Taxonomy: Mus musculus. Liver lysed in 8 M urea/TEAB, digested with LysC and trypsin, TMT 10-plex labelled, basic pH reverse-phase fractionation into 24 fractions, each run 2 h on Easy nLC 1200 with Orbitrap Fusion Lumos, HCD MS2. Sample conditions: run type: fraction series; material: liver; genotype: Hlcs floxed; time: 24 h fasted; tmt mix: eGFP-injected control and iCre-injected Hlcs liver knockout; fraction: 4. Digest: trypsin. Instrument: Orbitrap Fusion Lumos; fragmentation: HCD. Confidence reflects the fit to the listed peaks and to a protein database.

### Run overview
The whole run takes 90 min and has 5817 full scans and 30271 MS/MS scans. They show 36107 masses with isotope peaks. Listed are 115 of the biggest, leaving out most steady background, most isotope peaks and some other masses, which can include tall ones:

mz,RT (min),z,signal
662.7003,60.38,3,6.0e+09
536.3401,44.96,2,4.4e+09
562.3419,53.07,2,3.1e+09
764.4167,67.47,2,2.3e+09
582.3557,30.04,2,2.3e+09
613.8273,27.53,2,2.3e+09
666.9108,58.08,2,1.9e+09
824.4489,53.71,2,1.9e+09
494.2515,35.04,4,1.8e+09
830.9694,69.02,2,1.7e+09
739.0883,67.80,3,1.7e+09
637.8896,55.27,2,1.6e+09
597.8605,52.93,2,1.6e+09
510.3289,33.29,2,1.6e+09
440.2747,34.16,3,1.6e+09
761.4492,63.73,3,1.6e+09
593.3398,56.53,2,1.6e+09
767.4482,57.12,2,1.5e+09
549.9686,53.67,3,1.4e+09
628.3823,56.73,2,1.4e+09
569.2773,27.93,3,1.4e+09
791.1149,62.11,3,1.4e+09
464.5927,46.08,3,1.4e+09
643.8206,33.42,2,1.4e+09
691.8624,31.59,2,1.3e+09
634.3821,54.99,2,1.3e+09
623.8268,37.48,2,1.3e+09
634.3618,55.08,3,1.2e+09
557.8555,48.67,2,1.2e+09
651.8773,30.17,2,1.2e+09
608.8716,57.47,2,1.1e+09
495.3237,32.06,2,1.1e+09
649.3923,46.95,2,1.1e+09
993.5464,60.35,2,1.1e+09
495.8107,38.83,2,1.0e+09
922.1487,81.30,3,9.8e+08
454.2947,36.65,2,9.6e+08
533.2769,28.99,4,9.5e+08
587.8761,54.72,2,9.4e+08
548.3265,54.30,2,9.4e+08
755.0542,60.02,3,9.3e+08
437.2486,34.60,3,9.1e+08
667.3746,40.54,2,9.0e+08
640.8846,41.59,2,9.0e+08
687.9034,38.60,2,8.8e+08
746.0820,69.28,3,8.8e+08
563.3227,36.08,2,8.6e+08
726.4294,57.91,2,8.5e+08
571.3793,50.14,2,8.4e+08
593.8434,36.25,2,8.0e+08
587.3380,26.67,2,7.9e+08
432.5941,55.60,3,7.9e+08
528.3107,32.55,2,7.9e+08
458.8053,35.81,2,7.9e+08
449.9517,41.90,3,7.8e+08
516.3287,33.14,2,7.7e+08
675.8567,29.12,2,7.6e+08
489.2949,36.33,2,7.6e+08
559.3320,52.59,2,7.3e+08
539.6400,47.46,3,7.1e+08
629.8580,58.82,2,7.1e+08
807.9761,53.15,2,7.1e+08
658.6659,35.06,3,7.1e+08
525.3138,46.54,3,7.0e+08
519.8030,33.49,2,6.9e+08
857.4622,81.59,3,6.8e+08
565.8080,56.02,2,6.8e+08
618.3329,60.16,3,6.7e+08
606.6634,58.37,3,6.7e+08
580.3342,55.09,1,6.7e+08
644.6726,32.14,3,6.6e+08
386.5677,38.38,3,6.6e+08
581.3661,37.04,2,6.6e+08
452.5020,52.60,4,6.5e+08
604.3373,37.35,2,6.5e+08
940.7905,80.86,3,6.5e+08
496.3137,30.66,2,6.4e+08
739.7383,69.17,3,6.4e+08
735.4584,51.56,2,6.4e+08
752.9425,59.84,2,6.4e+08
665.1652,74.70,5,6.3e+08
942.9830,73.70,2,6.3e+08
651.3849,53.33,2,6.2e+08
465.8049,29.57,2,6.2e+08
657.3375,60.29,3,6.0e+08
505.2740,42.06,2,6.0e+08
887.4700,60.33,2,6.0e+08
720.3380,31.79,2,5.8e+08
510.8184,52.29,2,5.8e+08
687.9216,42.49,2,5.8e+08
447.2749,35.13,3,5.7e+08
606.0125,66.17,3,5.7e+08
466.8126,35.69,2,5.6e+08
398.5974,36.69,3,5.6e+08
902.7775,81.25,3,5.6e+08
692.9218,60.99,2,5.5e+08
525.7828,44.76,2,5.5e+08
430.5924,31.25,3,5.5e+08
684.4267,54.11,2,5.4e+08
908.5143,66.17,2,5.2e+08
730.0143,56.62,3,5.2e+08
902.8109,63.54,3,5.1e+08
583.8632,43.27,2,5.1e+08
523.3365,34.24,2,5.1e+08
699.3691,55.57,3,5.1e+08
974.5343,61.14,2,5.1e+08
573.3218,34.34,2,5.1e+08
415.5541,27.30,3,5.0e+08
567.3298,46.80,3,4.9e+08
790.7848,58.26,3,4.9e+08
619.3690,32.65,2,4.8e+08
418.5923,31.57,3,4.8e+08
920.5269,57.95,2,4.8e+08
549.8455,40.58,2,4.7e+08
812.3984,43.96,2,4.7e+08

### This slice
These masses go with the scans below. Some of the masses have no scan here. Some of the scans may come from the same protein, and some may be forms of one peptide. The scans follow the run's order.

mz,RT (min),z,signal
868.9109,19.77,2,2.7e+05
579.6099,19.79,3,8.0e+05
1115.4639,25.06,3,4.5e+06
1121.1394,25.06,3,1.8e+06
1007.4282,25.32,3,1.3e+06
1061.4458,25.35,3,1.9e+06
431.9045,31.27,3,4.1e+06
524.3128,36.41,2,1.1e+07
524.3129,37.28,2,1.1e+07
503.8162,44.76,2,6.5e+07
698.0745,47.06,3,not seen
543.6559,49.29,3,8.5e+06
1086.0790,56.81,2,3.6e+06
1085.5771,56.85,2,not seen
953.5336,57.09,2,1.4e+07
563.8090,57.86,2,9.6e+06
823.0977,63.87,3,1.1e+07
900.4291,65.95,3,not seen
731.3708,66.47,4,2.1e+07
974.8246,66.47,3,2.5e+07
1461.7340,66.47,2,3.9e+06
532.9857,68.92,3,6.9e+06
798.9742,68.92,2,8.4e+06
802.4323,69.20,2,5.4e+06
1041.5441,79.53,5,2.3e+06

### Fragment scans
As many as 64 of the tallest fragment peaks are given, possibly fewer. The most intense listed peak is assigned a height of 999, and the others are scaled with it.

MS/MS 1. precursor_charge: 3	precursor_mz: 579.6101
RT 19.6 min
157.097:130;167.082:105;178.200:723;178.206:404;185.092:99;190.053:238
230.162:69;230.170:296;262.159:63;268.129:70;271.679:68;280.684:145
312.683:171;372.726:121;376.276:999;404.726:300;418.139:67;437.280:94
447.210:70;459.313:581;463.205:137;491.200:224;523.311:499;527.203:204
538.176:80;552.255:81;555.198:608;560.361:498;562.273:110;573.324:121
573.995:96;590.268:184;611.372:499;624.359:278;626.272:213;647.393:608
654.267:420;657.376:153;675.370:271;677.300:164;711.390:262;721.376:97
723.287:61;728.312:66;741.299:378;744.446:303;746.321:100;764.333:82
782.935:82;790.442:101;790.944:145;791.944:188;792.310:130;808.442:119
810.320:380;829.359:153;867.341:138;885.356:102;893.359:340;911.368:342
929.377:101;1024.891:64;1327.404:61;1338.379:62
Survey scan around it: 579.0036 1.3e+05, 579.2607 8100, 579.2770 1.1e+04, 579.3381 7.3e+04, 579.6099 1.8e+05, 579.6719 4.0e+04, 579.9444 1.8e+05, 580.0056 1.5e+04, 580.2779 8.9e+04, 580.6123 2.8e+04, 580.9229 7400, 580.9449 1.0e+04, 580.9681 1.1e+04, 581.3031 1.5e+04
Leading candidate: (+42.01)-M(+15.99)NNHVSSTPSTM(+15.99)K(+229.16), 99%
Source protein: Fatty acid CoA ligase Acsl3 (Acsl3, Q9CZW4)
Peak annotations:
190.05  b1
230.16  y2-CH4SO 2+
230.17  intact tag
262.16  y2 2+
280.68  y3-CH4SO 2+
312.68  y3 2+
372.73  y5-CH4SO 2+
376.28  y1
404.73  y5 2+
418.14  b3
459.31  y2-CH4SO
491.20  b4-CH4SO
523.31  y2
527.20  a4
538.18  b4-NH3
555.20  b4
560.36  y3-CH4SO
590.27  b5-CH4SO
624.36  y3
626.27  a5
647.39  y4-CH4SO
654.27  b5
677.30  b6-CH4SO
711.39  y4
723.29  b6-H2O
741.30  b6
744.45  y5-CH4SO
764.33  b7-CH4SO
808.44  y5
810.32  b7-H2O
911.37  b8-H2O
929.38  b8

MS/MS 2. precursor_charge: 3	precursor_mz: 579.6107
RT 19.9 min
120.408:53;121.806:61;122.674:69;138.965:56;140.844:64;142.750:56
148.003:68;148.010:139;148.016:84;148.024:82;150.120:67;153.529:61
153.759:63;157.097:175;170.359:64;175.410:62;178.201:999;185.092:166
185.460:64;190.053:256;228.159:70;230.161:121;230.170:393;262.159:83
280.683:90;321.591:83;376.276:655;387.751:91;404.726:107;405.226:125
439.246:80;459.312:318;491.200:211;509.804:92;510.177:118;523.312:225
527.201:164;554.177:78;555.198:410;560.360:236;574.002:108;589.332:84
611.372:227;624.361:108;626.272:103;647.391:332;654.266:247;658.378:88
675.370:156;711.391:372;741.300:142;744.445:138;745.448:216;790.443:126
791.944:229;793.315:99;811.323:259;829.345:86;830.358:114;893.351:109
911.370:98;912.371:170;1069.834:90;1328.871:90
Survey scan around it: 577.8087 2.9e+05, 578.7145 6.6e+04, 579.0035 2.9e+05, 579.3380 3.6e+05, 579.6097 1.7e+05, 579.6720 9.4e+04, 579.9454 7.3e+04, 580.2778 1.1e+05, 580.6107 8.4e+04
Same precursor as scan 1 and at about the same time. The peaks in common include scan 1's b5, b6, y1, y2, y2 2+, y3, y4 and y5 2+.
Leading candidate: (+42.01)-M(+15.99)NNHVSSTPSTM(+15.99)K(+229.16), 99%
Source protein: Fatty acid CoA ligase Acsl3 (Acsl3, Q9CZW4)
Peak annotations:
190.05  b1
230.16  y2-CH4SO 2+
230.17  intact tag
262.16  y2 2+
376.28  y1
404.73  y5 2+
459.31  y2-CH4SO
491.20  b4-CH4SO
523.31  y2
527.20  a4
555.20  b4
560.36  y3-CH4SO
624.36  y3
626.27  a5
647.39  y4-CH4SO
654.27  b5
711.39  y4
741.30  b6
744.45  y5-CH4SO
911.37  b8-H2O

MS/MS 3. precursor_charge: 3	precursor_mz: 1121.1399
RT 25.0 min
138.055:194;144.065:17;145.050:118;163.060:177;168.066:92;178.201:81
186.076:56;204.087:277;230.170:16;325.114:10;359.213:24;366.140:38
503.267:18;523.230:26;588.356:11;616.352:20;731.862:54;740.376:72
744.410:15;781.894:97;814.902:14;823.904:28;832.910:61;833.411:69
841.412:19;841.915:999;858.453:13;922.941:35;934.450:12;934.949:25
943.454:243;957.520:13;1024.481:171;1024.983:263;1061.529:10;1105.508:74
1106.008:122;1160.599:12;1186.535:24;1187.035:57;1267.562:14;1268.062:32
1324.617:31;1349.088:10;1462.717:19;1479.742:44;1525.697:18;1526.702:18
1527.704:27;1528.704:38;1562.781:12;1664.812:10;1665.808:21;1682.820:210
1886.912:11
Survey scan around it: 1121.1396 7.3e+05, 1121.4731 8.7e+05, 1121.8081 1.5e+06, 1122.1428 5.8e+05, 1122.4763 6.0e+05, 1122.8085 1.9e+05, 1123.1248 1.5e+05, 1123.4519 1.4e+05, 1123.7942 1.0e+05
Leading candidate: (+229.16)-ESGIQNVSTC(+57.02)R with an N-glycan of about 1882 Da, composition not settled, 90%
Source protein: Scavenger receptor class B member 1 (Scarb1, Q61009)
Peak annotations:
138.06  HexNAc fragment
144.07  HexNAc fragment
168.07  HexNAc-2H2O
186.08  HexNAc-H2O
204.09  HexNAc
230.17  intact tag
359.21  b1
366.14  HexHexNAc
503.27  b3
523.23  y4
588.36  a4
616.35  b4
740.38  Y0 2+
744.41  b5
841.92  Y1 2+
858.45  b6
943.45  Y2 2+
957.52  b7
1024.48  Y3 2+
1024.98  Y3 2+ isotope
1105.51  Y4 2+
1106.01  Y4 2+ isotope
1186.54  Y5 2+
1187.04  Y5 2+ isotope
1479.74  Y0
1682.82  Y1

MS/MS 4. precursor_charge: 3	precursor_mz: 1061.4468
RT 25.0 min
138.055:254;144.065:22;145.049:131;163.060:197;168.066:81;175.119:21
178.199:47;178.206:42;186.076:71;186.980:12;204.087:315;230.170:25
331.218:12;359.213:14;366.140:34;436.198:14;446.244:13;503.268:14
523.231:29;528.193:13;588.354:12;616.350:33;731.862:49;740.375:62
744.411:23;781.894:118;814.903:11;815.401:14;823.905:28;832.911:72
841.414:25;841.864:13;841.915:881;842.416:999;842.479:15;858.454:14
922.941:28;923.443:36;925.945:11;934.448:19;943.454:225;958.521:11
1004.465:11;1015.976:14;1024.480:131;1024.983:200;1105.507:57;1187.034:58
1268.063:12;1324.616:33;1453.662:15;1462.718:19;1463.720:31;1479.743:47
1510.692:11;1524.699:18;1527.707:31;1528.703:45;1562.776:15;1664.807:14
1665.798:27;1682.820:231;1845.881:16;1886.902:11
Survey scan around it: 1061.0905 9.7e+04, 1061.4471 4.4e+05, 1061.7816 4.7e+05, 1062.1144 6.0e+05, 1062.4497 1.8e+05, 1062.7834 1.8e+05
Leading candidate: (+229.16)-ESGIQN(+1702.58)VSTC(+57.02)R, 90%
Source protein: Scavenger receptor class B member 1 (Scarb1, Q61009)
Peak annotations:
138.06  HexNAc fragment
144.07  HexNAc fragment
168.07  HexNAc-2H2O
175.12  y1
186.08  HexNAc-H2O
204.09  HexNAc
230.17  intact tag
331.22  a1
359.21  b1
366.14  HexHexNAc
436.20  y3
446.24  b2
503.27  b3
523.23  y4
528.19  Hex2HexNAc
588.35  a4
616.35  b4
740.38  Y0 2+
744.41  b5
841.92  Y1 2+
842.42  Y1 2+ isotope
858.45  b6
943.45  Y2 2+
1024.48  Y3 2+
1024.98  Y3 2+ isotope
1105.51  Y4 2+
1479.74  Y0
1682.82  Y1

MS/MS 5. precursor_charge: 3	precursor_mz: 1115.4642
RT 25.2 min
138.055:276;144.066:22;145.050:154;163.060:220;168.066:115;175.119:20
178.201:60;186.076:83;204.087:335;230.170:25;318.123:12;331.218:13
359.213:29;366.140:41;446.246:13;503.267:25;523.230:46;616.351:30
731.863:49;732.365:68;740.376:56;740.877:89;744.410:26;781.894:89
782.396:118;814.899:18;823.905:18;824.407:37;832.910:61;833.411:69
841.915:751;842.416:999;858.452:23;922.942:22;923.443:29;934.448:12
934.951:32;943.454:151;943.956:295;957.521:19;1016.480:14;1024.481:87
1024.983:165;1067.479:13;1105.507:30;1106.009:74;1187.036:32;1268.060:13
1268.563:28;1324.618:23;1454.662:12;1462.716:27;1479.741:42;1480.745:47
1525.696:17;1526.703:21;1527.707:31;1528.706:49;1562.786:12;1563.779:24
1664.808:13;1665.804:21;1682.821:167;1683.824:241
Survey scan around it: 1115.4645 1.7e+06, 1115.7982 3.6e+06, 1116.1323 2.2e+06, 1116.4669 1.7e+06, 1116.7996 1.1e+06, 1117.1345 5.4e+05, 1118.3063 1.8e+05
Leading candidate: (+229.16)-ESGIQN(+1864.63)VSTC(+57.02)R, 90%
Source protein: Scavenger receptor class B member 1 (Scarb1, Q61009)
Peak annotations:
138.06  HexNAc fragment
144.07  HexNAc fragment
168.07  HexNAc-2H2O
175.12  y1
186.08  HexNAc-H2O
204.09  HexNAc
230.17  intact tag
318.12  y2-NH3
331.22  a1
359.21  b1
366.14  HexHexNAc
446.25  b2
503.27  b3
523.23  y4
616.35  b4
740.38  Y0 2+
740.88  Y0 2+ isotope
744.41  b5
841.92  Y1 2+
842.42  Y1 2+ isotope
858.45  b6
943.45  Y2 2+
943.96  Y2 2+ isotope
957.52  b7
1024.48  Y3 2+
1024.98  Y3 2+ isotope
1105.51  Y4 2+
1106.01  Y4 2+ isotope
1479.74  Y0
1480.75  Y0 isotope
1682.82  Y1
1683.82  Y1 isotope

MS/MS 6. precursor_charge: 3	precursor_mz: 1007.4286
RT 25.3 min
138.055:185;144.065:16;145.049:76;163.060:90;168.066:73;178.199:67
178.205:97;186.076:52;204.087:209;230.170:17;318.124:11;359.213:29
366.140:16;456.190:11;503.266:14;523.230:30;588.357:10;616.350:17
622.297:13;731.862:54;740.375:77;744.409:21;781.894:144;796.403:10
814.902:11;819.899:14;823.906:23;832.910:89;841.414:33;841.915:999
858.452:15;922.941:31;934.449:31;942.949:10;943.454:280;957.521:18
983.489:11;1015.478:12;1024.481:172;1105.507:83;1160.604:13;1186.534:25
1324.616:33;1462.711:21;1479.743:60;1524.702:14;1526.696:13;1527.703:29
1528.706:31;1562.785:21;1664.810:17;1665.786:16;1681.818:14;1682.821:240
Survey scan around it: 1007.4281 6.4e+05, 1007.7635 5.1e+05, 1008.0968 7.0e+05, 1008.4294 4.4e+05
Leading candidate: (+229.16)-ESGIQN(+1540.53)VSTC(+57.02)R, 90%
Source protein: Scavenger receptor class B member 1 (Scarb1, Q61009)
Peak annotations:
138.06  HexNAc fragment
144.07  HexNAc fragment
168.07  HexNAc-2H2O
186.08  HexNAc-H2O
204.09  HexNAc
230.17  intact tag
318.12  y2-NH3
359.21  b1
366.14  HexHexNAc
503.27  b3
523.23  y4
588.36  a4
616.35  b4
622.30  y5
740.38  Y0 2+
744.41  b5
841.92  Y1 2+
858.45  b6
943.45  Y2 2+
957.52  b7
1024.48  Y3 2+
1105.51  Y4 2+
1186.53  Y5 2+
1479.74  Y0
1682.82  Y1

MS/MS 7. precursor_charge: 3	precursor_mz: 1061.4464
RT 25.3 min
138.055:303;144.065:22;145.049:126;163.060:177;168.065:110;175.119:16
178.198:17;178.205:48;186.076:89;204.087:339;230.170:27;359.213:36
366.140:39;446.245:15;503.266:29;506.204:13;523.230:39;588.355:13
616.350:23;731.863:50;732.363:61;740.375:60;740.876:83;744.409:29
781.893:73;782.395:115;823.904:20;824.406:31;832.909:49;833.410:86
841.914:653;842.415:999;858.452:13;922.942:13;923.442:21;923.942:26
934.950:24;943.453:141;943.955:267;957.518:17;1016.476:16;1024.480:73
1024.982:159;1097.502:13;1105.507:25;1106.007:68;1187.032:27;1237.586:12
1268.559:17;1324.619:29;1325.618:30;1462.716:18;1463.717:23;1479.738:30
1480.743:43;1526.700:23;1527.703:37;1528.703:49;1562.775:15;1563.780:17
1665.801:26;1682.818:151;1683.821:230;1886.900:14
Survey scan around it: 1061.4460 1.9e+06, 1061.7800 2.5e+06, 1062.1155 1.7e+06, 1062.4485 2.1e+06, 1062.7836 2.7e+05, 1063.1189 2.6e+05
Leading candidate: (+229.16)-ESGIQN(+1702.58)VSTC(+57.02)R, 90%
Source protein: Scavenger receptor class B member 1 (Scarb1, Q61009)
Peak annotations:
138.06  HexNAc fragment
144.07  HexNAc fragment
168.07  HexNAc-2H2O
175.12  y1
186.08  HexNAc-H2O
204.09  HexNAc
230.17  intact tag
359.21  b1
366.14  HexHexNAc
446.25  b2
503.27  b3
506.20  y4-NH3
523.23  y4
588.36  a4
616.35  b4
740.38  Y0 2+
740.88  Y0 2+ isotope
744.41  b5
841.91  Y1 2+
842.42  Y1 2+ isotope
858.45  b6
943.45  Y2 2+
943.96  Y2 2+ isotope
957.52  b7
1024.48  Y3 2+
1024.98  Y3 2+ isotope
1105.51  Y4 2+
1479.74  Y0
1480.74  Y0 isotope
1682.82  Y1
1683.82  Y1 isotope

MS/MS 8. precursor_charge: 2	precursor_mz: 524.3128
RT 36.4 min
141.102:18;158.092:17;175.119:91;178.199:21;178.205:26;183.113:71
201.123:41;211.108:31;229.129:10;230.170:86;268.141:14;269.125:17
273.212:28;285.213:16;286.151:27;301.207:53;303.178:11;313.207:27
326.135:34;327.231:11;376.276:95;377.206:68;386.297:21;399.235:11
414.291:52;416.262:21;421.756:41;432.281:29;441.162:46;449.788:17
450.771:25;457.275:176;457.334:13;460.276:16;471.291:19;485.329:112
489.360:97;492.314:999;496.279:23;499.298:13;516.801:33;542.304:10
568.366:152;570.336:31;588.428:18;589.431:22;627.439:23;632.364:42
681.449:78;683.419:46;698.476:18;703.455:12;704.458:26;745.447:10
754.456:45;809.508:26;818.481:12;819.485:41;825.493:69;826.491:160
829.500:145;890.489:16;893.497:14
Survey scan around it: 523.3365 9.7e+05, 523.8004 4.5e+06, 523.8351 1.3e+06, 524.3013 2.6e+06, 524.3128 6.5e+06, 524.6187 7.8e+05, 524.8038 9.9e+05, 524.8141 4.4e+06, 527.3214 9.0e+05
Leading candidate: (+229.16)-ALAM(+15.99)LQR, 85%; other, 15%
Source protein: Glucokinase regulatory protein (Gckr, Q91X44)
Peak annotations:
158.09  y1-NH3
175.12  y1
230.17  intact tag
273.21  a1
286.15  y2-NH3
301.21  b1
303.18  y2
386.30  a2
399.24  y3-NH3
414.29  b2
416.26  y3
457.33  a3
485.33  b3
492.31  p-CH4SO 2+
499.30  y4-CH4SO
568.37  b4-CH4SO
570.34  y5-CH4SO
632.36  b4
681.45  b5-CH4SO
683.42  y6-CH4SO
745.45  b5
809.51  b6-CH4SO

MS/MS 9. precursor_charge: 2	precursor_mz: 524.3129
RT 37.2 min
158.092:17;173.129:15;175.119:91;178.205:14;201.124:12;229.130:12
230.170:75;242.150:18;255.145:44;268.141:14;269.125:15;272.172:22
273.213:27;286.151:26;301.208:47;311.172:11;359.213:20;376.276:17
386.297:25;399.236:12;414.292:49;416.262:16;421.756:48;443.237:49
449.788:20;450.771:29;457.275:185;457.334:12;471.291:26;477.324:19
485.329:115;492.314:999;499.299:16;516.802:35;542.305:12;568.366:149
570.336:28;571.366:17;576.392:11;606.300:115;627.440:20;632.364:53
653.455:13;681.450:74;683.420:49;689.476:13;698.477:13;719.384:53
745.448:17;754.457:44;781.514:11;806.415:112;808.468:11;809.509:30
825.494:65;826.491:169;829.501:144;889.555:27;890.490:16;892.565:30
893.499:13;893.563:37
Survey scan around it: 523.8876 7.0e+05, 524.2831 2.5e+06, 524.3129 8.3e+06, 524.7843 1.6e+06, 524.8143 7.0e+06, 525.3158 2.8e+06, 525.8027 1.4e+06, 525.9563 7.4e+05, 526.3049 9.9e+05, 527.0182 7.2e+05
The same precursor as scan 8. The peaks in common include that scan's b1, b2, b3, b4, b5, y1 and y3.
Leading candidate: (+229.16)-ALAM(+15.99)LQR, 85%; other, 15%
Source protein: Glucokinase regulatory protein (Gckr, Q91X44)
Peak annotations:
158.09  y1-NH3
175.12  y1
230.17  intact tag
273.21  a1
286.15  y2-NH3
301.21  b1
386.30  a2
399.24  y3-NH3
414.29  b2
416.26  y3
457.33  a3
485.33  b3
492.31  p-CH4SO 2+
499.30  y4-CH4SO
568.37  b4-CH4SO
570.34  y5-CH4SO
632.36  b4
681.45  b5-CH4SO
683.42  y6-CH4SO
745.45  b5
809.51  b6-CH4SO

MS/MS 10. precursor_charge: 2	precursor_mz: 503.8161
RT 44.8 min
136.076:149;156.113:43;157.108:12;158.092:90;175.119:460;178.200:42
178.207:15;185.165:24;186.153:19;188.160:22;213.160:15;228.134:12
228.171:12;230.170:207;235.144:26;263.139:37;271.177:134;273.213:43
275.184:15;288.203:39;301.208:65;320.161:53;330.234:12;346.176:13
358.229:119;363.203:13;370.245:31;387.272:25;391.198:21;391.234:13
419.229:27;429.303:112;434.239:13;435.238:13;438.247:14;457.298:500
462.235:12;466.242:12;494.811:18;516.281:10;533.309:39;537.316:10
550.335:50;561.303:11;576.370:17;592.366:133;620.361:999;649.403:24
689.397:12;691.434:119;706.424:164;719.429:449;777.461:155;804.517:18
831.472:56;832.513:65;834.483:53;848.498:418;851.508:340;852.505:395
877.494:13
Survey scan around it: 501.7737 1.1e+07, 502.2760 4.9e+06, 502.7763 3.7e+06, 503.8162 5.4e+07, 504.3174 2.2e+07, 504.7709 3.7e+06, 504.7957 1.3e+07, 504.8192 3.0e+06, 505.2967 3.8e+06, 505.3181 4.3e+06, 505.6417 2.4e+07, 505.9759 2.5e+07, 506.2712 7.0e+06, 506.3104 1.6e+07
Leading candidate: (+229.16)-AGVYVLR, 99%
Source protein: SEC14-like protein 4 (Sec14l4, Q8R0F9)
Peak annotations:
136.08  imm. Y
157.11  y1-H2O
158.09  y1-NH3
175.12  y1
185.17  VL-CO internal
213.16  VL internal
230.17  intact tag
235.14  VY-CO internal
263.14  VY internal
271.18  y2-NH3
273.21  a1
288.20  y2
301.21  b1
320.16  GVY internal
330.23  a2
358.23  b2
370.25  y3-NH3
387.27  y3
419.23  GVYV internal
429.30  a3
457.30  b3
494.81  p-H2O 2+
533.31  y4-NH3
550.34  y4
592.37  a4
620.36  b4
649.40  y5
689.40  y6-NH3
691.43  a5
706.42  y6
719.43  b5
804.52  a6
832.51  b6

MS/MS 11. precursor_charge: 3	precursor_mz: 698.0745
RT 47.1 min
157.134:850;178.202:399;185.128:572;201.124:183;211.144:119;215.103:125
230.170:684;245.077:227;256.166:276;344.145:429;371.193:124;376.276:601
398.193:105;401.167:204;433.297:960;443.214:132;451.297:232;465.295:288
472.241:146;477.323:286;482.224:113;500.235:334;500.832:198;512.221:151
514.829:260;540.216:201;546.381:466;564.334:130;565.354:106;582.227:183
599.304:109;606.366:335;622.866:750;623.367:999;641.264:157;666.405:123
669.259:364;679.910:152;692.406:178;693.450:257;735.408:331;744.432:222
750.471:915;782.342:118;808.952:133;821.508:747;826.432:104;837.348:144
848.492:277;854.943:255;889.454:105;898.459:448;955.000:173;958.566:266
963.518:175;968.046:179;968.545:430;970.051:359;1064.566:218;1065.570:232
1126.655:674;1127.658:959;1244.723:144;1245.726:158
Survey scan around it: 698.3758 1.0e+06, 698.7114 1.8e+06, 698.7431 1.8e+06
Leading candidate: (+229.16)-K(+229.16)GPSTVTDLEETK(+229.16), 99%
Source protein: AP-2 complex subunit alpha-2 (Ap2a2, P17427)
Peak annotations:
230.17  intact tag
376.28  y1
465.30  b5 2+
477.32  y2
514.83  b6 2+
565.35  b7 2+
606.37  y3
622.87  b8 2+
623.37  b8 2+ isotope
692.41  p-NH3 3+
735.41  y4
848.49  y5
963.52  y6
1064.57  y7
1065.57  y7 isotope
1244.72  b8
1245.73  b8 isotope

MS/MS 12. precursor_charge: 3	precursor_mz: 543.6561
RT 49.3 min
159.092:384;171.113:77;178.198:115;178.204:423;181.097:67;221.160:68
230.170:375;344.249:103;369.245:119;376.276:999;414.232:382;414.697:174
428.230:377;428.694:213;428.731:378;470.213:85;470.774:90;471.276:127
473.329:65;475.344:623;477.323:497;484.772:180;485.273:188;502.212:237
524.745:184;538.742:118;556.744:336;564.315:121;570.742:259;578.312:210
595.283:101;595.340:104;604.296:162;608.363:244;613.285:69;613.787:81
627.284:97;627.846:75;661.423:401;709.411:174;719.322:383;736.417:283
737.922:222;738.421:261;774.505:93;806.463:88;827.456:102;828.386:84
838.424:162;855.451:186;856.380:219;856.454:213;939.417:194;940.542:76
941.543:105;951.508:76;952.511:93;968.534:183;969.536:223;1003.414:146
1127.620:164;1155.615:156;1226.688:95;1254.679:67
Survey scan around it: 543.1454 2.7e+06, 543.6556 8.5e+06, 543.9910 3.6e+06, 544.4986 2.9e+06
Leading candidate: (+229.16)-RPENELWVK(+229.16), 99%
Source protein: Trimethyllysine dioxygenase, mitochondrial (Tmlhe, Q91ZE0)
Peak annotations:
159.09  imm. W
230.17  intact tag
376.28  y1
428.23  b5 2+
428.73  b5 2+ isotope
475.34  y2
484.77  b6 2+
485.27  b6 2+ isotope
595.34  b3-NH3
661.42  y3
774.51  y4
827.46  a5
838.42  b5-NH3
855.45  b5
940.54  a6
951.51  b6-NH3
968.53  b6
969.54  b6 isotope

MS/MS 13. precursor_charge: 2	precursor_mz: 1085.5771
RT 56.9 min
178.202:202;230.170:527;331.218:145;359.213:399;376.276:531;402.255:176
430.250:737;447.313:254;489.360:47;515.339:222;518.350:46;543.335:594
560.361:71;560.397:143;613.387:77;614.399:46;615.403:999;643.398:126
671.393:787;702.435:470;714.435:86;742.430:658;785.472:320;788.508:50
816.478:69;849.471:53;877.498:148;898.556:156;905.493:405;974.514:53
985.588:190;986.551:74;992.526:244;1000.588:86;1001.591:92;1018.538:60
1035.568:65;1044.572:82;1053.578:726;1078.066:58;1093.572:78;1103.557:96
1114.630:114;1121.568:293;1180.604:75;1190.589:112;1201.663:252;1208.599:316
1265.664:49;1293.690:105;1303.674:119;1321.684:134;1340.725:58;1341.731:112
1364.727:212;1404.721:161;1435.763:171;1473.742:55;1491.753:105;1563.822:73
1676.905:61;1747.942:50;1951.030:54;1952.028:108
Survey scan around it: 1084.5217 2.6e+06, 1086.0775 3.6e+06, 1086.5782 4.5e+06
Leading candidate: (+229.16)-EAIQAYSESLM(+15.99)SPAAK(+229.16), 99%
Source protein: Scavenger receptor class B member 1 (Scarb1, Q61009)
Peak annotations:
230.17  intact tag
331.22  a1
359.21  b1
376.28  y1
402.26  a2
430.25  b2
447.31  y2
515.34  a3
518.35  y3
543.34  b3
615.40  y4
643.40  a4
671.39  b4
702.44  y5
714.44  a5
742.43  b5
785.47  y6-CH4SO
849.47  y6
877.50  a6
898.56  y7-CH4SO
905.49  b6
974.51  b7-H2O
985.59  y8-CH4SO
992.53  b7
1053.58  p-CH4SO 2+
1093.57  a8
1103.56  b8-H2O
1114.63  y9-CH4SO
1121.57  b8
1180.60  a9
1190.59  b9-H2O
1201.66  y10-CH4SO
1208.60  b9
1265.66  y10
1293.69  a10
1303.67  b10-H2O
1321.68  b10
1364.73  y11-CH4SO
1404.72  b11-CH4SO
1435.76  y12-CH4SO
1491.75  b12-CH4SO
1563.82  y13-CH4SO
1676.91  y14-CH4SO
1747.94  y15-CH4SO

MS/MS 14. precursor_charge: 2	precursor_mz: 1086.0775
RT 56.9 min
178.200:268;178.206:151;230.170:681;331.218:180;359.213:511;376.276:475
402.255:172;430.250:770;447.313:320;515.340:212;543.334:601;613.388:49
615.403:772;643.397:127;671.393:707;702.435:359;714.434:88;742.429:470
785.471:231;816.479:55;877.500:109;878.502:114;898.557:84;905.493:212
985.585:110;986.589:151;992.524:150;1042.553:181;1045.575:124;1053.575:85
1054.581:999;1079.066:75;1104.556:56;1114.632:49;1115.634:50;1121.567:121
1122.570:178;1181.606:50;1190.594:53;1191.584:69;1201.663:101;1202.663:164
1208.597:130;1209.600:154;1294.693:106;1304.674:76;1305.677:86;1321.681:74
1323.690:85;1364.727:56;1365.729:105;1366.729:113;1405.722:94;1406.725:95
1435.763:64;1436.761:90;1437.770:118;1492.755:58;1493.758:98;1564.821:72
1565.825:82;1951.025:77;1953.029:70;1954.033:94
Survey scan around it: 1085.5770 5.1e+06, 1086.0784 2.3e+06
Leading candidate: (+229.16)-EAIQAYSESLM(+15.99)SPAAK(+229.16) at M+1, 99%
Source protein: Scavenger receptor class B member 1 (Scarb1, Q61009)
Peak annotations:
230.17  intact tag
331.22  a1
359.21  b1
376.28  y1
402.26  a2
430.25  b2
447.31  y2
515.34  a3
543.33  b3
615.40  y4
643.40  a4
671.39  b4
702.44  y5
714.43  a5
742.43  b5
785.47  y6-CH4SO
877.50  a6
878.50  a6 isotope
898.56  y7-CH4SO
905.49  b6
985.59  y8-CH4SO
986.59  y8-CH4SO isotope
992.52  b7
1053.58  p-CH4SO 2+
1114.63  y9-CH4SO
1115.63  y9-CH4SO isotope
1121.57  b8
1122.57  b8 isotope
1190.59  b9-H2O
1191.58  b9-NH3
1201.66  y10-CH4SO
1202.66  y10-CH4SO isotope
1208.60  b9
1209.60  b9 isotope
1321.68  b10
1364.73  y11-CH4SO
1365.73  y11-CH4SO isotope
1366.73  y11-CH4SO 2nd isotope
1435.76  y12-CH4SO
1436.76  y12-CH4SO isotope
1437.77  y12-CH4SO 2nd isotope

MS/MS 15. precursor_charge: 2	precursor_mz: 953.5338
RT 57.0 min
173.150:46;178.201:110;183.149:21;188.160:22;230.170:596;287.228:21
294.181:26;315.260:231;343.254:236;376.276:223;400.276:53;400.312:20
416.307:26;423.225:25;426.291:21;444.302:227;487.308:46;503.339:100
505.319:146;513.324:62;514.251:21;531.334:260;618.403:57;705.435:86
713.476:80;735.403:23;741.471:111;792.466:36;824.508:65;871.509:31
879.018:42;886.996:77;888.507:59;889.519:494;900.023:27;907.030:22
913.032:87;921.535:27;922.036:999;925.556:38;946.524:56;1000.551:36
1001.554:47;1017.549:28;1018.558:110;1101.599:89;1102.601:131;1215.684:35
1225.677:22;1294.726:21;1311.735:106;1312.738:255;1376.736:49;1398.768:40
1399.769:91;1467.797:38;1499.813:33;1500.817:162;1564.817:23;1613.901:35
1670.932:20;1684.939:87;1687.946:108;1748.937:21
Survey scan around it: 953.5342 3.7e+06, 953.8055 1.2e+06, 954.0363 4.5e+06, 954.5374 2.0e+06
Leading candidate: (+229.16)-ITSPLM(+15.99)EPSSIEK(+229.16), 99%
Source protein: Proteasome subunit alpha type-5 (Psma5, Q9Z2U1)
Peak annotations:
230.17  intact tag
315.26  a1
343.25  b1
376.28  y1
416.31  a2
426.29  b2-H2O
444.30  b2
487.31  y2-H2O
503.34  a3
505.32  y2
513.32  b3-H2O
514.25  PSSIE internal
531.33  b3
618.40  y3
705.44  y4
713.48  a5
741.47  b5
792.47  y5
824.51  b6-CH4SO
871.51  y6-H2O
888.51  b6
889.52  y6
921.54  p-CH4SO 2+
1000.55  y7-H2O
1017.55  b7
1018.56  y7
1101.60  y8-CH4SO
1311.74  y10-CH4SO
1398.77  y11-CH4SO
1499.81  y12-CH4SO

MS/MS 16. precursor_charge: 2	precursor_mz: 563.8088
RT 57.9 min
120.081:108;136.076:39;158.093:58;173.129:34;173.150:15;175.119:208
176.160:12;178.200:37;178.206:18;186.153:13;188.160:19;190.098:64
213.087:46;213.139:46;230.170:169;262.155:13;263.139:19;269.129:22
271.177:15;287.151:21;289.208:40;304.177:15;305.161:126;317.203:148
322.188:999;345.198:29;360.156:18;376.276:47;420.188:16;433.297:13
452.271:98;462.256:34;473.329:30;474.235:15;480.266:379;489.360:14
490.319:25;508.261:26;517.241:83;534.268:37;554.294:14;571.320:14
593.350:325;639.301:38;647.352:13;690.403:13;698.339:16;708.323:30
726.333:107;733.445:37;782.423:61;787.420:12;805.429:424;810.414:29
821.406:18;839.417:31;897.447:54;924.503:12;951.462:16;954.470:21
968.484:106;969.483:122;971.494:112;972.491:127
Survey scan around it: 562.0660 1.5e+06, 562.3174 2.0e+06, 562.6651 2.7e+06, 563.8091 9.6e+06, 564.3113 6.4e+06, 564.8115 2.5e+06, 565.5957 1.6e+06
Leading candidate: (+229.16)-SYLPDFR, 99%
Source protein: GDP-L-fucose synthase (Gfus, P23591)
Peak annotations:
120.08  imm. F
136.08  imm. Y
158.09  y1-NH3
175.12  y1
213.09  PD internal
230.17  intact tag
289.21  a1
304.18  y2-H2O
305.16  y2-NH3
317.20  b1
322.19  y2
360.16  PDF internal
420.19  y3-NH3
452.27  a2
462.26  b2-H2O
480.27  b2
517.24  y4-NH3
534.27  y4
593.35  b3
647.35  y5
690.40  b4
787.42  b5-H2O
805.43  b5
810.41  y6

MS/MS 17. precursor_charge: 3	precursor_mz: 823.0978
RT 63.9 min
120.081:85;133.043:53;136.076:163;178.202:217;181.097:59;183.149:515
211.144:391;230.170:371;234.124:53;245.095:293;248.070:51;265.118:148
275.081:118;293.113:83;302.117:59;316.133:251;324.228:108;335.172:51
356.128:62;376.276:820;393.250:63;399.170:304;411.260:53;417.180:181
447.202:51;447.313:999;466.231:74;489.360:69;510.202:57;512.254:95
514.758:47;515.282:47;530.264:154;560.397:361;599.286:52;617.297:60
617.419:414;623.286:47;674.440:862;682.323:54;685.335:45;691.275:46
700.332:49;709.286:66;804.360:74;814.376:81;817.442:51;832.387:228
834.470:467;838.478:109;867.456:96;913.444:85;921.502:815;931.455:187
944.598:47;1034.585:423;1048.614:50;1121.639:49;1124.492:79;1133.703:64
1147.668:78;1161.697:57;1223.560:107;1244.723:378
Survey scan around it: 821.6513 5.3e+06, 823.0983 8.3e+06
Leading candidate: YEPM(+15.99)ATLSTNVPILSC(+57.02)GGLAK(+229.16), 95%
Source protein: Tyrosine aminotransferase (Tat, Q8QZR1)
Peak annotations:
133.04  imm. C(cam)
136.08  imm. Y
183.15  PI-CO internal
211.14  PI internal
230.17  intact tag
245.10  PM(+15.99) internal
248.07  SC(+57.02) internal
265.12  a2
275.08  C(+57.02)GG internal
293.11  b2
316.13  PM(+15.99)A internal
324.23  PIL internal
376.28  y1
411.26  PILS internal
417.18  PM(+15.99)AT internal
447.31  y2
530.26  PM(+15.99)ATL internal
560.40  y3
617.30  PM(+15.99)ATLS internal
617.42  y4
674.44  y5
691.28  b6-H2O
709.29  b6
804.36  b7-H2O
817.44  y6-NH3
834.47  y6
921.50  y7
1034.59  y8
1124.49  b10
1147.67  y9
1223.56  b11
1244.72  y10

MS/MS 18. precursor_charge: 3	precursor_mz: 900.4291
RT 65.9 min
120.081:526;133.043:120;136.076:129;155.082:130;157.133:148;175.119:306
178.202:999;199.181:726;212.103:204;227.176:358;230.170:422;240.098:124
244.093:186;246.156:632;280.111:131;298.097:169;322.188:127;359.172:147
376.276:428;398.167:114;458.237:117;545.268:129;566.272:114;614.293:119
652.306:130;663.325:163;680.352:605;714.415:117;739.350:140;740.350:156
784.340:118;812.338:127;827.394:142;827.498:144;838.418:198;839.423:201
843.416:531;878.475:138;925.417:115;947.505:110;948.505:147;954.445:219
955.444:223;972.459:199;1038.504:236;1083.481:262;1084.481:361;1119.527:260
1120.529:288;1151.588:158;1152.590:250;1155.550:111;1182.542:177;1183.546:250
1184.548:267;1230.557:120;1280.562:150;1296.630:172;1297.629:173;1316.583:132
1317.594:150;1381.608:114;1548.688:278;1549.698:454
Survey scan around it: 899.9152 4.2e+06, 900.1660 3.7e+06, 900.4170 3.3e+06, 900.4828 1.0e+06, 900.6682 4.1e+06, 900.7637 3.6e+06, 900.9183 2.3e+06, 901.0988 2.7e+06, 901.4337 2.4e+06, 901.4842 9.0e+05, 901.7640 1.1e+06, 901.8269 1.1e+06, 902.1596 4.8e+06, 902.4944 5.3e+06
Leading candidate: LIAEQSVHC(+57.02)LPATC(+57.02)FEYPNFFR, 90%
Source protein: Tyrosine aminotransferase (Tat, Q8QZR1)
Peak annotations:
120.08  imm. F
133.04  imm. C(cam)
136.08  imm. Y
175.12  y1
199.18  a2
227.18  b2
322.19  y2
359.17  PNF internal
566.27  y4-NH3
663.33  y5-NH3
680.35  y5
843.42  y6
878.48  b8
954.45  y7-H2O
955.44  y7-H2O isotope
972.46  y7
1038.50  b9
1119.53  y8
1120.53  y8 isotope
1151.59  b10
1548.69  y12
1549.70  y12 isotope

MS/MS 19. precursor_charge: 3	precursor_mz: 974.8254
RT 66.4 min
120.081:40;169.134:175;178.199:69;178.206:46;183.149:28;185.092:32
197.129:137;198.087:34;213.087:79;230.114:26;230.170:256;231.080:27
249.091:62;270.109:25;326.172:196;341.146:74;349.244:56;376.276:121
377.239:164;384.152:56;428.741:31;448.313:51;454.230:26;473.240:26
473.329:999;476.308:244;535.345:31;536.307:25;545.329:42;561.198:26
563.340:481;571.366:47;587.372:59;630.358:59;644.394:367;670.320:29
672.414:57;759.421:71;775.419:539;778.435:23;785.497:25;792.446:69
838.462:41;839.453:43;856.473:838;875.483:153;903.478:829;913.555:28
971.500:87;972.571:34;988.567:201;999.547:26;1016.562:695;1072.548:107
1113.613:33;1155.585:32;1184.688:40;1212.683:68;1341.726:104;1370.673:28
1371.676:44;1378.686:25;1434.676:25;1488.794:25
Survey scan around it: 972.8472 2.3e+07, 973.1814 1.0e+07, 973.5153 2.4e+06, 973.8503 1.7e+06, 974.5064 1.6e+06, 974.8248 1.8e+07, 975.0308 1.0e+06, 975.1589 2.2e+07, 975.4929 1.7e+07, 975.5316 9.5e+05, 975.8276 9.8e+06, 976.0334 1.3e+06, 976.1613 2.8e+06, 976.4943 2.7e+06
Leading candidate: (+229.16)-FVSPDQLPVEFGGTM(+15.99)TDPDGNPK(+229.16), 99%
Source protein: SEC14-like protein 4 (Sec14l4, Q8R0F9)
Peak annotations:
120.08  imm. F
169.13  PV-CO internal
185.09  SP internal
197.13  PV internal
213.09  PD internal
230.17  intact tag
231.08  TM(+15.99)-H2O internal
249.09  TM(+15.99) internal
270.11  PDG internal
326.17  PVE internal
341.15  PDQ internal
349.24  a1
376.28  y1
377.24  b1
384.15  PDGN internal
428.74  y6 2+
448.31  a2
454.23  PDQL internal
473.24  PVEF internal
473.33  y2
476.31  b2
535.35  a3
545.33  b3-H2O
563.34  b3
587.37  y3
644.39  y4
759.42  y5
775.42  b5
838.46  y6-H2O
839.45  y6-NH3
856.47  y6
875.48  a6
903.48  b6
971.50  y7
988.57  a7
1016.56  b7
1072.55  y8
1113.61  b8
1155.59  y9-CH4SO
1184.69  a9
1212.68  b9
1341.73  b10
1370.67  y12-CH4SO
1371.68  y12-CH4SO isotope
1434.68  y12
1488.79  b11

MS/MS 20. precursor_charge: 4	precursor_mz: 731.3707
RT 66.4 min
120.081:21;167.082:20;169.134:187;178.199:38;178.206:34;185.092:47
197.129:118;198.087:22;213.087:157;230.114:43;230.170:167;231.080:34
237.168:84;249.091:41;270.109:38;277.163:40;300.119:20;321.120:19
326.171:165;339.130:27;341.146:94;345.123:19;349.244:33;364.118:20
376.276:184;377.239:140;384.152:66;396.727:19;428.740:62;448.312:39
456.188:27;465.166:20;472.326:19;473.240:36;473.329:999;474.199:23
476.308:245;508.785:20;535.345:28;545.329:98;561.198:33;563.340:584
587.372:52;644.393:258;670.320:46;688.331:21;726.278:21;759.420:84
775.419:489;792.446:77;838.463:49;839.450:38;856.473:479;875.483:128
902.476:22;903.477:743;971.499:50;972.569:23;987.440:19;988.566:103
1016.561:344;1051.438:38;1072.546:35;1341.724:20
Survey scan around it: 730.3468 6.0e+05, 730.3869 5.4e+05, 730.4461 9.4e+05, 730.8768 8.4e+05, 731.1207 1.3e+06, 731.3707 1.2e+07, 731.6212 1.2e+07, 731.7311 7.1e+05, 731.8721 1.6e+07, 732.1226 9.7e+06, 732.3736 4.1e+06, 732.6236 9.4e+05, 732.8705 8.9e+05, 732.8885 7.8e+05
The same neutral mass as scan 19, in a different charge state and at about the same time. Recurring here: scan 19's y2, y3, y4, y5, y6, y6 2+, y7 and y8.
Leading candidate: (+229.16)-FVSPDQLPVEFGGTM(+15.99)TDPDGNPK(+229.16), 99%
Source protein: SEC14-like protein 4 (Sec14l4, Q8R0F9)
Peak annotations:
120.08  imm. F
167.08  SP-H2O internal
169.13  PV-CO internal
185.09  SP internal
197.13  PV internal
213.09  PD internal
230.17  intact tag
231.08  TM(+15.99)-H2O internal
237.17  y2 2+
249.09  TM(+15.99) internal
270.11  PDG internal
300.12  SPD internal
326.17  PVE internal
341.15  PDQ internal
349.24  a1
364.12  M(+15.99)TD internal
376.28  y1
377.24  b1
384.15  PDGN internal
428.74  y6 2+
448.31  a2
465.17  TM(+15.99)TD internal
473.24  PVEF internal
473.33  y2
476.31  b2
535.35  a3
545.33  b3-H2O
563.34  b3
587.37  y3
644.39  y4
759.42  y5
775.42  b5
838.46  y6-H2O
839.45  y6-NH3
856.47  y6
875.48  a6
903.48  b6
971.50  y7
988.57  a7
1016.56  b7
1072.55  y8
1341.72  b10

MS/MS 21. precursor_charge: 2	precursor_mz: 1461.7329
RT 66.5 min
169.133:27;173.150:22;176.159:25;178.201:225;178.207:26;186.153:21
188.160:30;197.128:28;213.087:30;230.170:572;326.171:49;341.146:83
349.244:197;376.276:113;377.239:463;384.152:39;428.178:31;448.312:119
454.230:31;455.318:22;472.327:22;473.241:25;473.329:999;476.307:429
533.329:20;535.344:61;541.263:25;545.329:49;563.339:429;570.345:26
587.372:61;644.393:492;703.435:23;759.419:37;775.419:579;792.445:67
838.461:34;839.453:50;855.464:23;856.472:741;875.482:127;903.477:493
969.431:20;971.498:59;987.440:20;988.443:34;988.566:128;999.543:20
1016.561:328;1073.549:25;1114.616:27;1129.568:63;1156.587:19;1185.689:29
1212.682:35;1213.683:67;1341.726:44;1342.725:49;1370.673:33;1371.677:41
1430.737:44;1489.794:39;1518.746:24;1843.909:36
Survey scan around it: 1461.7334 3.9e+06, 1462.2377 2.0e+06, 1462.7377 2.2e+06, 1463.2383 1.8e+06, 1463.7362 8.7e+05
Same neutral mass as scan 20, at another charge and at about the same time. Shared peaks include scan 20's b10, y1, y2, y3, y4, y5, y6 and y7.
Leading candidate: (+229.16)-FVSPDQLPVEFGGTM(+15.99)TDPDGNPK(+229.16), 99%
Source protein: SEC14-like protein 4 (Sec14l4, Q8R0F9)
Peak annotations:
169.13  PV-CO internal
197.13  PV internal
213.09  PD internal
230.17  intact tag
326.17  PVE internal
341.15  PDQ internal
349.24  a1
376.28  y1
377.24  b1
384.15  PDGN internal
428.18  SPDQ internal
448.31  a2
454.23  PDQL internal
455.32  y2-H2O
473.24  PVEF internal
473.33  y2
476.31  b2
535.34  a3
545.33  b3-H2O
563.34  b3
570.35  y3-NH3
587.37  y3
644.39  y4
759.42  y5
775.42  b5
838.46  y6-H2O
839.45  y6-NH3
856.47  y6
875.48  a6
903.48  b6
971.50  y7
988.57  a7
999.54  b7-NH3
1016.56  b7
1212.68  b9
1341.73  b10
1342.73  b10 isotope
1370.67  y12-CH4SO
1371.68  y12-CH4SO isotope

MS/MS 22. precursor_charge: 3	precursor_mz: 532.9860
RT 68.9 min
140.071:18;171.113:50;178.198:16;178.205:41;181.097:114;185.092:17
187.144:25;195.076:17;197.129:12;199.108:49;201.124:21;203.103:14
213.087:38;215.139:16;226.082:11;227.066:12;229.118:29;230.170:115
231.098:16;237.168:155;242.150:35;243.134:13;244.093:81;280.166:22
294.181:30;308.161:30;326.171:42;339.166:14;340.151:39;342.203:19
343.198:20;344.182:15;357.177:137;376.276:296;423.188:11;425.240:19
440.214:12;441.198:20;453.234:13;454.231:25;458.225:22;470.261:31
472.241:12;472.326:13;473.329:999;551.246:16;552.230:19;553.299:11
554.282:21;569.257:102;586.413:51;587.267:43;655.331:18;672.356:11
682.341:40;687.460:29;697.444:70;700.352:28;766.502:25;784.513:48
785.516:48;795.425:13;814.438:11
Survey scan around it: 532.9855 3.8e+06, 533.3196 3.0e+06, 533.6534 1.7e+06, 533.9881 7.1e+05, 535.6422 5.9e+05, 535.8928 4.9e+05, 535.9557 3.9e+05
Leading candidate: ETLQDLLPTLPK(+229.16), 99%
Source protein: SEC14-like protein 4 (Sec14l4, Q8R0F9)
Peak annotations:
171.11  PT-CO internal
181.10  PT-H2O internal
187.14  TL-CO internal
197.13  TL-H2O internal
199.11  PT internal
201.12  DL-CO internal
203.10  a2
213.09  b2-H2O
215.14  TL internal
229.12  DL internal
230.17  intact tag
231.10  b2
237.17  y2 2+
242.15  LQ internal
244.09  QD internal
326.17  b3-H2O
342.20  DLL internal
343.20  TLQ internal
344.18  b3
357.18  LQD internal
376.28  y1
454.23  b4-H2O
458.23  TLQD internal
470.26  LQDL internal
472.24  b4
473.33  y2
569.26  b5-H2O
586.41  y3
587.27  b5
672.36  a6
682.34  b6-H2O
687.46  y4
700.35  b6
766.50  y5-H2O
784.51  y5
785.52  y5 isotope
795.43  b7-H2O

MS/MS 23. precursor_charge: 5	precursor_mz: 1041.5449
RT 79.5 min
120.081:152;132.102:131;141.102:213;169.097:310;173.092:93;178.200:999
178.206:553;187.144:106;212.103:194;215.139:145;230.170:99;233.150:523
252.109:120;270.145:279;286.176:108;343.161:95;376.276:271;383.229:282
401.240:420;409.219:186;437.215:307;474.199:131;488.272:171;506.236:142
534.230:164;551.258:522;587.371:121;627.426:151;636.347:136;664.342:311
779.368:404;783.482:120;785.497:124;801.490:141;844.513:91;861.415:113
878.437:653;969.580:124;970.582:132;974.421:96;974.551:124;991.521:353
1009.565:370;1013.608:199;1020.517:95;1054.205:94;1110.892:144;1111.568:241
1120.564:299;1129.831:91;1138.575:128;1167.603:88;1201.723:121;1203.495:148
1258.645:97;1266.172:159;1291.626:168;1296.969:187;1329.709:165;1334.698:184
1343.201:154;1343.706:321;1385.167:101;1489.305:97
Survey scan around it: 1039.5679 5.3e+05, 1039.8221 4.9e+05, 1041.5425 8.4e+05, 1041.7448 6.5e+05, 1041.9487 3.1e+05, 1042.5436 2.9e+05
Leading candidate: unassigned

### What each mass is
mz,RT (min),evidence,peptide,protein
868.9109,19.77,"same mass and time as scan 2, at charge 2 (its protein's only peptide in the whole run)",(+42.01)-M(+15.99)NNHVSSTPSTM(+15.99)K(+229.16),Acsl3 (rests on one peptide)
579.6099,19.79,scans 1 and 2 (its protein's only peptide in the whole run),(+42.01)-M(+15.99)NNHVSSTPSTM(+15.99)K(+229.16),Acsl3 (rests on one peptide)
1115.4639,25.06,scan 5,(+229.16)-ESGIQN(+1864.63)VSTC(+57.02)R,Scarb1
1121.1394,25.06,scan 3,"(+229.16)-ESGIQNVSTC(+57.02)R, glycosylated (about 1882 Da of glycan, composition uncertain)",Scarb1
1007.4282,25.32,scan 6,(+229.16)-ESGIQN(+1540.53)VSTC(+57.02)R,Scarb1
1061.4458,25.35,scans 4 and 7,(+229.16)-ESGIQN(+1702.58)VSTC(+57.02)R,Scarb1
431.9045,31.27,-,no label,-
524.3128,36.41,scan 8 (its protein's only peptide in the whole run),(+229.16)-ALAM(+15.99)LQR,Gckr (rests on one peptide)
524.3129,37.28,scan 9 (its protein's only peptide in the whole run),(+229.16)-ALAM(+15.99)LQR,Gckr (rests on one peptide)
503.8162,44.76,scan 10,(+229.16)-AGVYVLR,Sec14l4
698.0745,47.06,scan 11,(+229.16)-K(+229.16)GPSTVTDLEETK(+229.16),Ap2a2
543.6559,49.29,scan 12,(+229.16)-RPENELWVK(+229.16),Tmlhe
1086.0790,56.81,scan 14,(+229.16)-EAIQAYSESLM(+15.99)SPAAK(+229.16) at M+1,Scarb1
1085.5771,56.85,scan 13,(+229.16)-EAIQAYSESLM(+15.99)SPAAK(+229.16),Scarb1
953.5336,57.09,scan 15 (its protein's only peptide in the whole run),(+229.16)-ITSPLM(+15.99)EPSSIEK(+229.16),Psma5 (rests on one peptide)
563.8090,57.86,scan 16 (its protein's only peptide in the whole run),(+229.16)-SYLPDFR,Gfus (rests on one peptide)
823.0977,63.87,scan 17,YEPM(+15.99)ATLSTNVPILSC(+57.02)GGLAK(+229.16),Tat
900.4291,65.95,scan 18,LIAEQSVHC(+57.02)LPATC(+57.02)FEYPNFFR,Tat
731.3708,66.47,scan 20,(+229.16)-FVSPDQLPVEFGGTM(+15.99)TDPDGNPK(+229.16),Sec14l4
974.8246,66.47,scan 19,(+229.16)-FVSPDQLPVEFGGTM(+15.99)TDPDGNPK(+229.16),Sec14l4
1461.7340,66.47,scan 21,(+229.16)-FVSPDQLPVEFGGTM(+15.99)TDPDGNPK(+229.16),Sec14l4
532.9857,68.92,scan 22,ETLQDLLPTLPK(+229.16),Sec14l4
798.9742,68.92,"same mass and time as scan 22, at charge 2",ETLQDLLPTLPK(+229.16),Sec14l4
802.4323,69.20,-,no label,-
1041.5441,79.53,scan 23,no label,-

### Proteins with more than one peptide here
- Scans 3, 4, 5, 6, 7, 13 and 14: 2 peptides of Scavenger receptor class B member 1 (Scarb1, Q61009). These scans cover residues 325-335 and 485-500 of its 509 residues.
- Scans 10, 19, 20, 21 and 22: 3 peptides of SEC14-like protein 4 (Sec14l4, Q8R0F9). These scans cover residues 21-32, 231-253 and 358-364 of its 403 residues.
- Scans 17 and 18: 2 peptides of Tyrosine aminotransferase (Tat, Q8QZR1). These scans cover residues 260-280 and 396-417 of its 454 residues.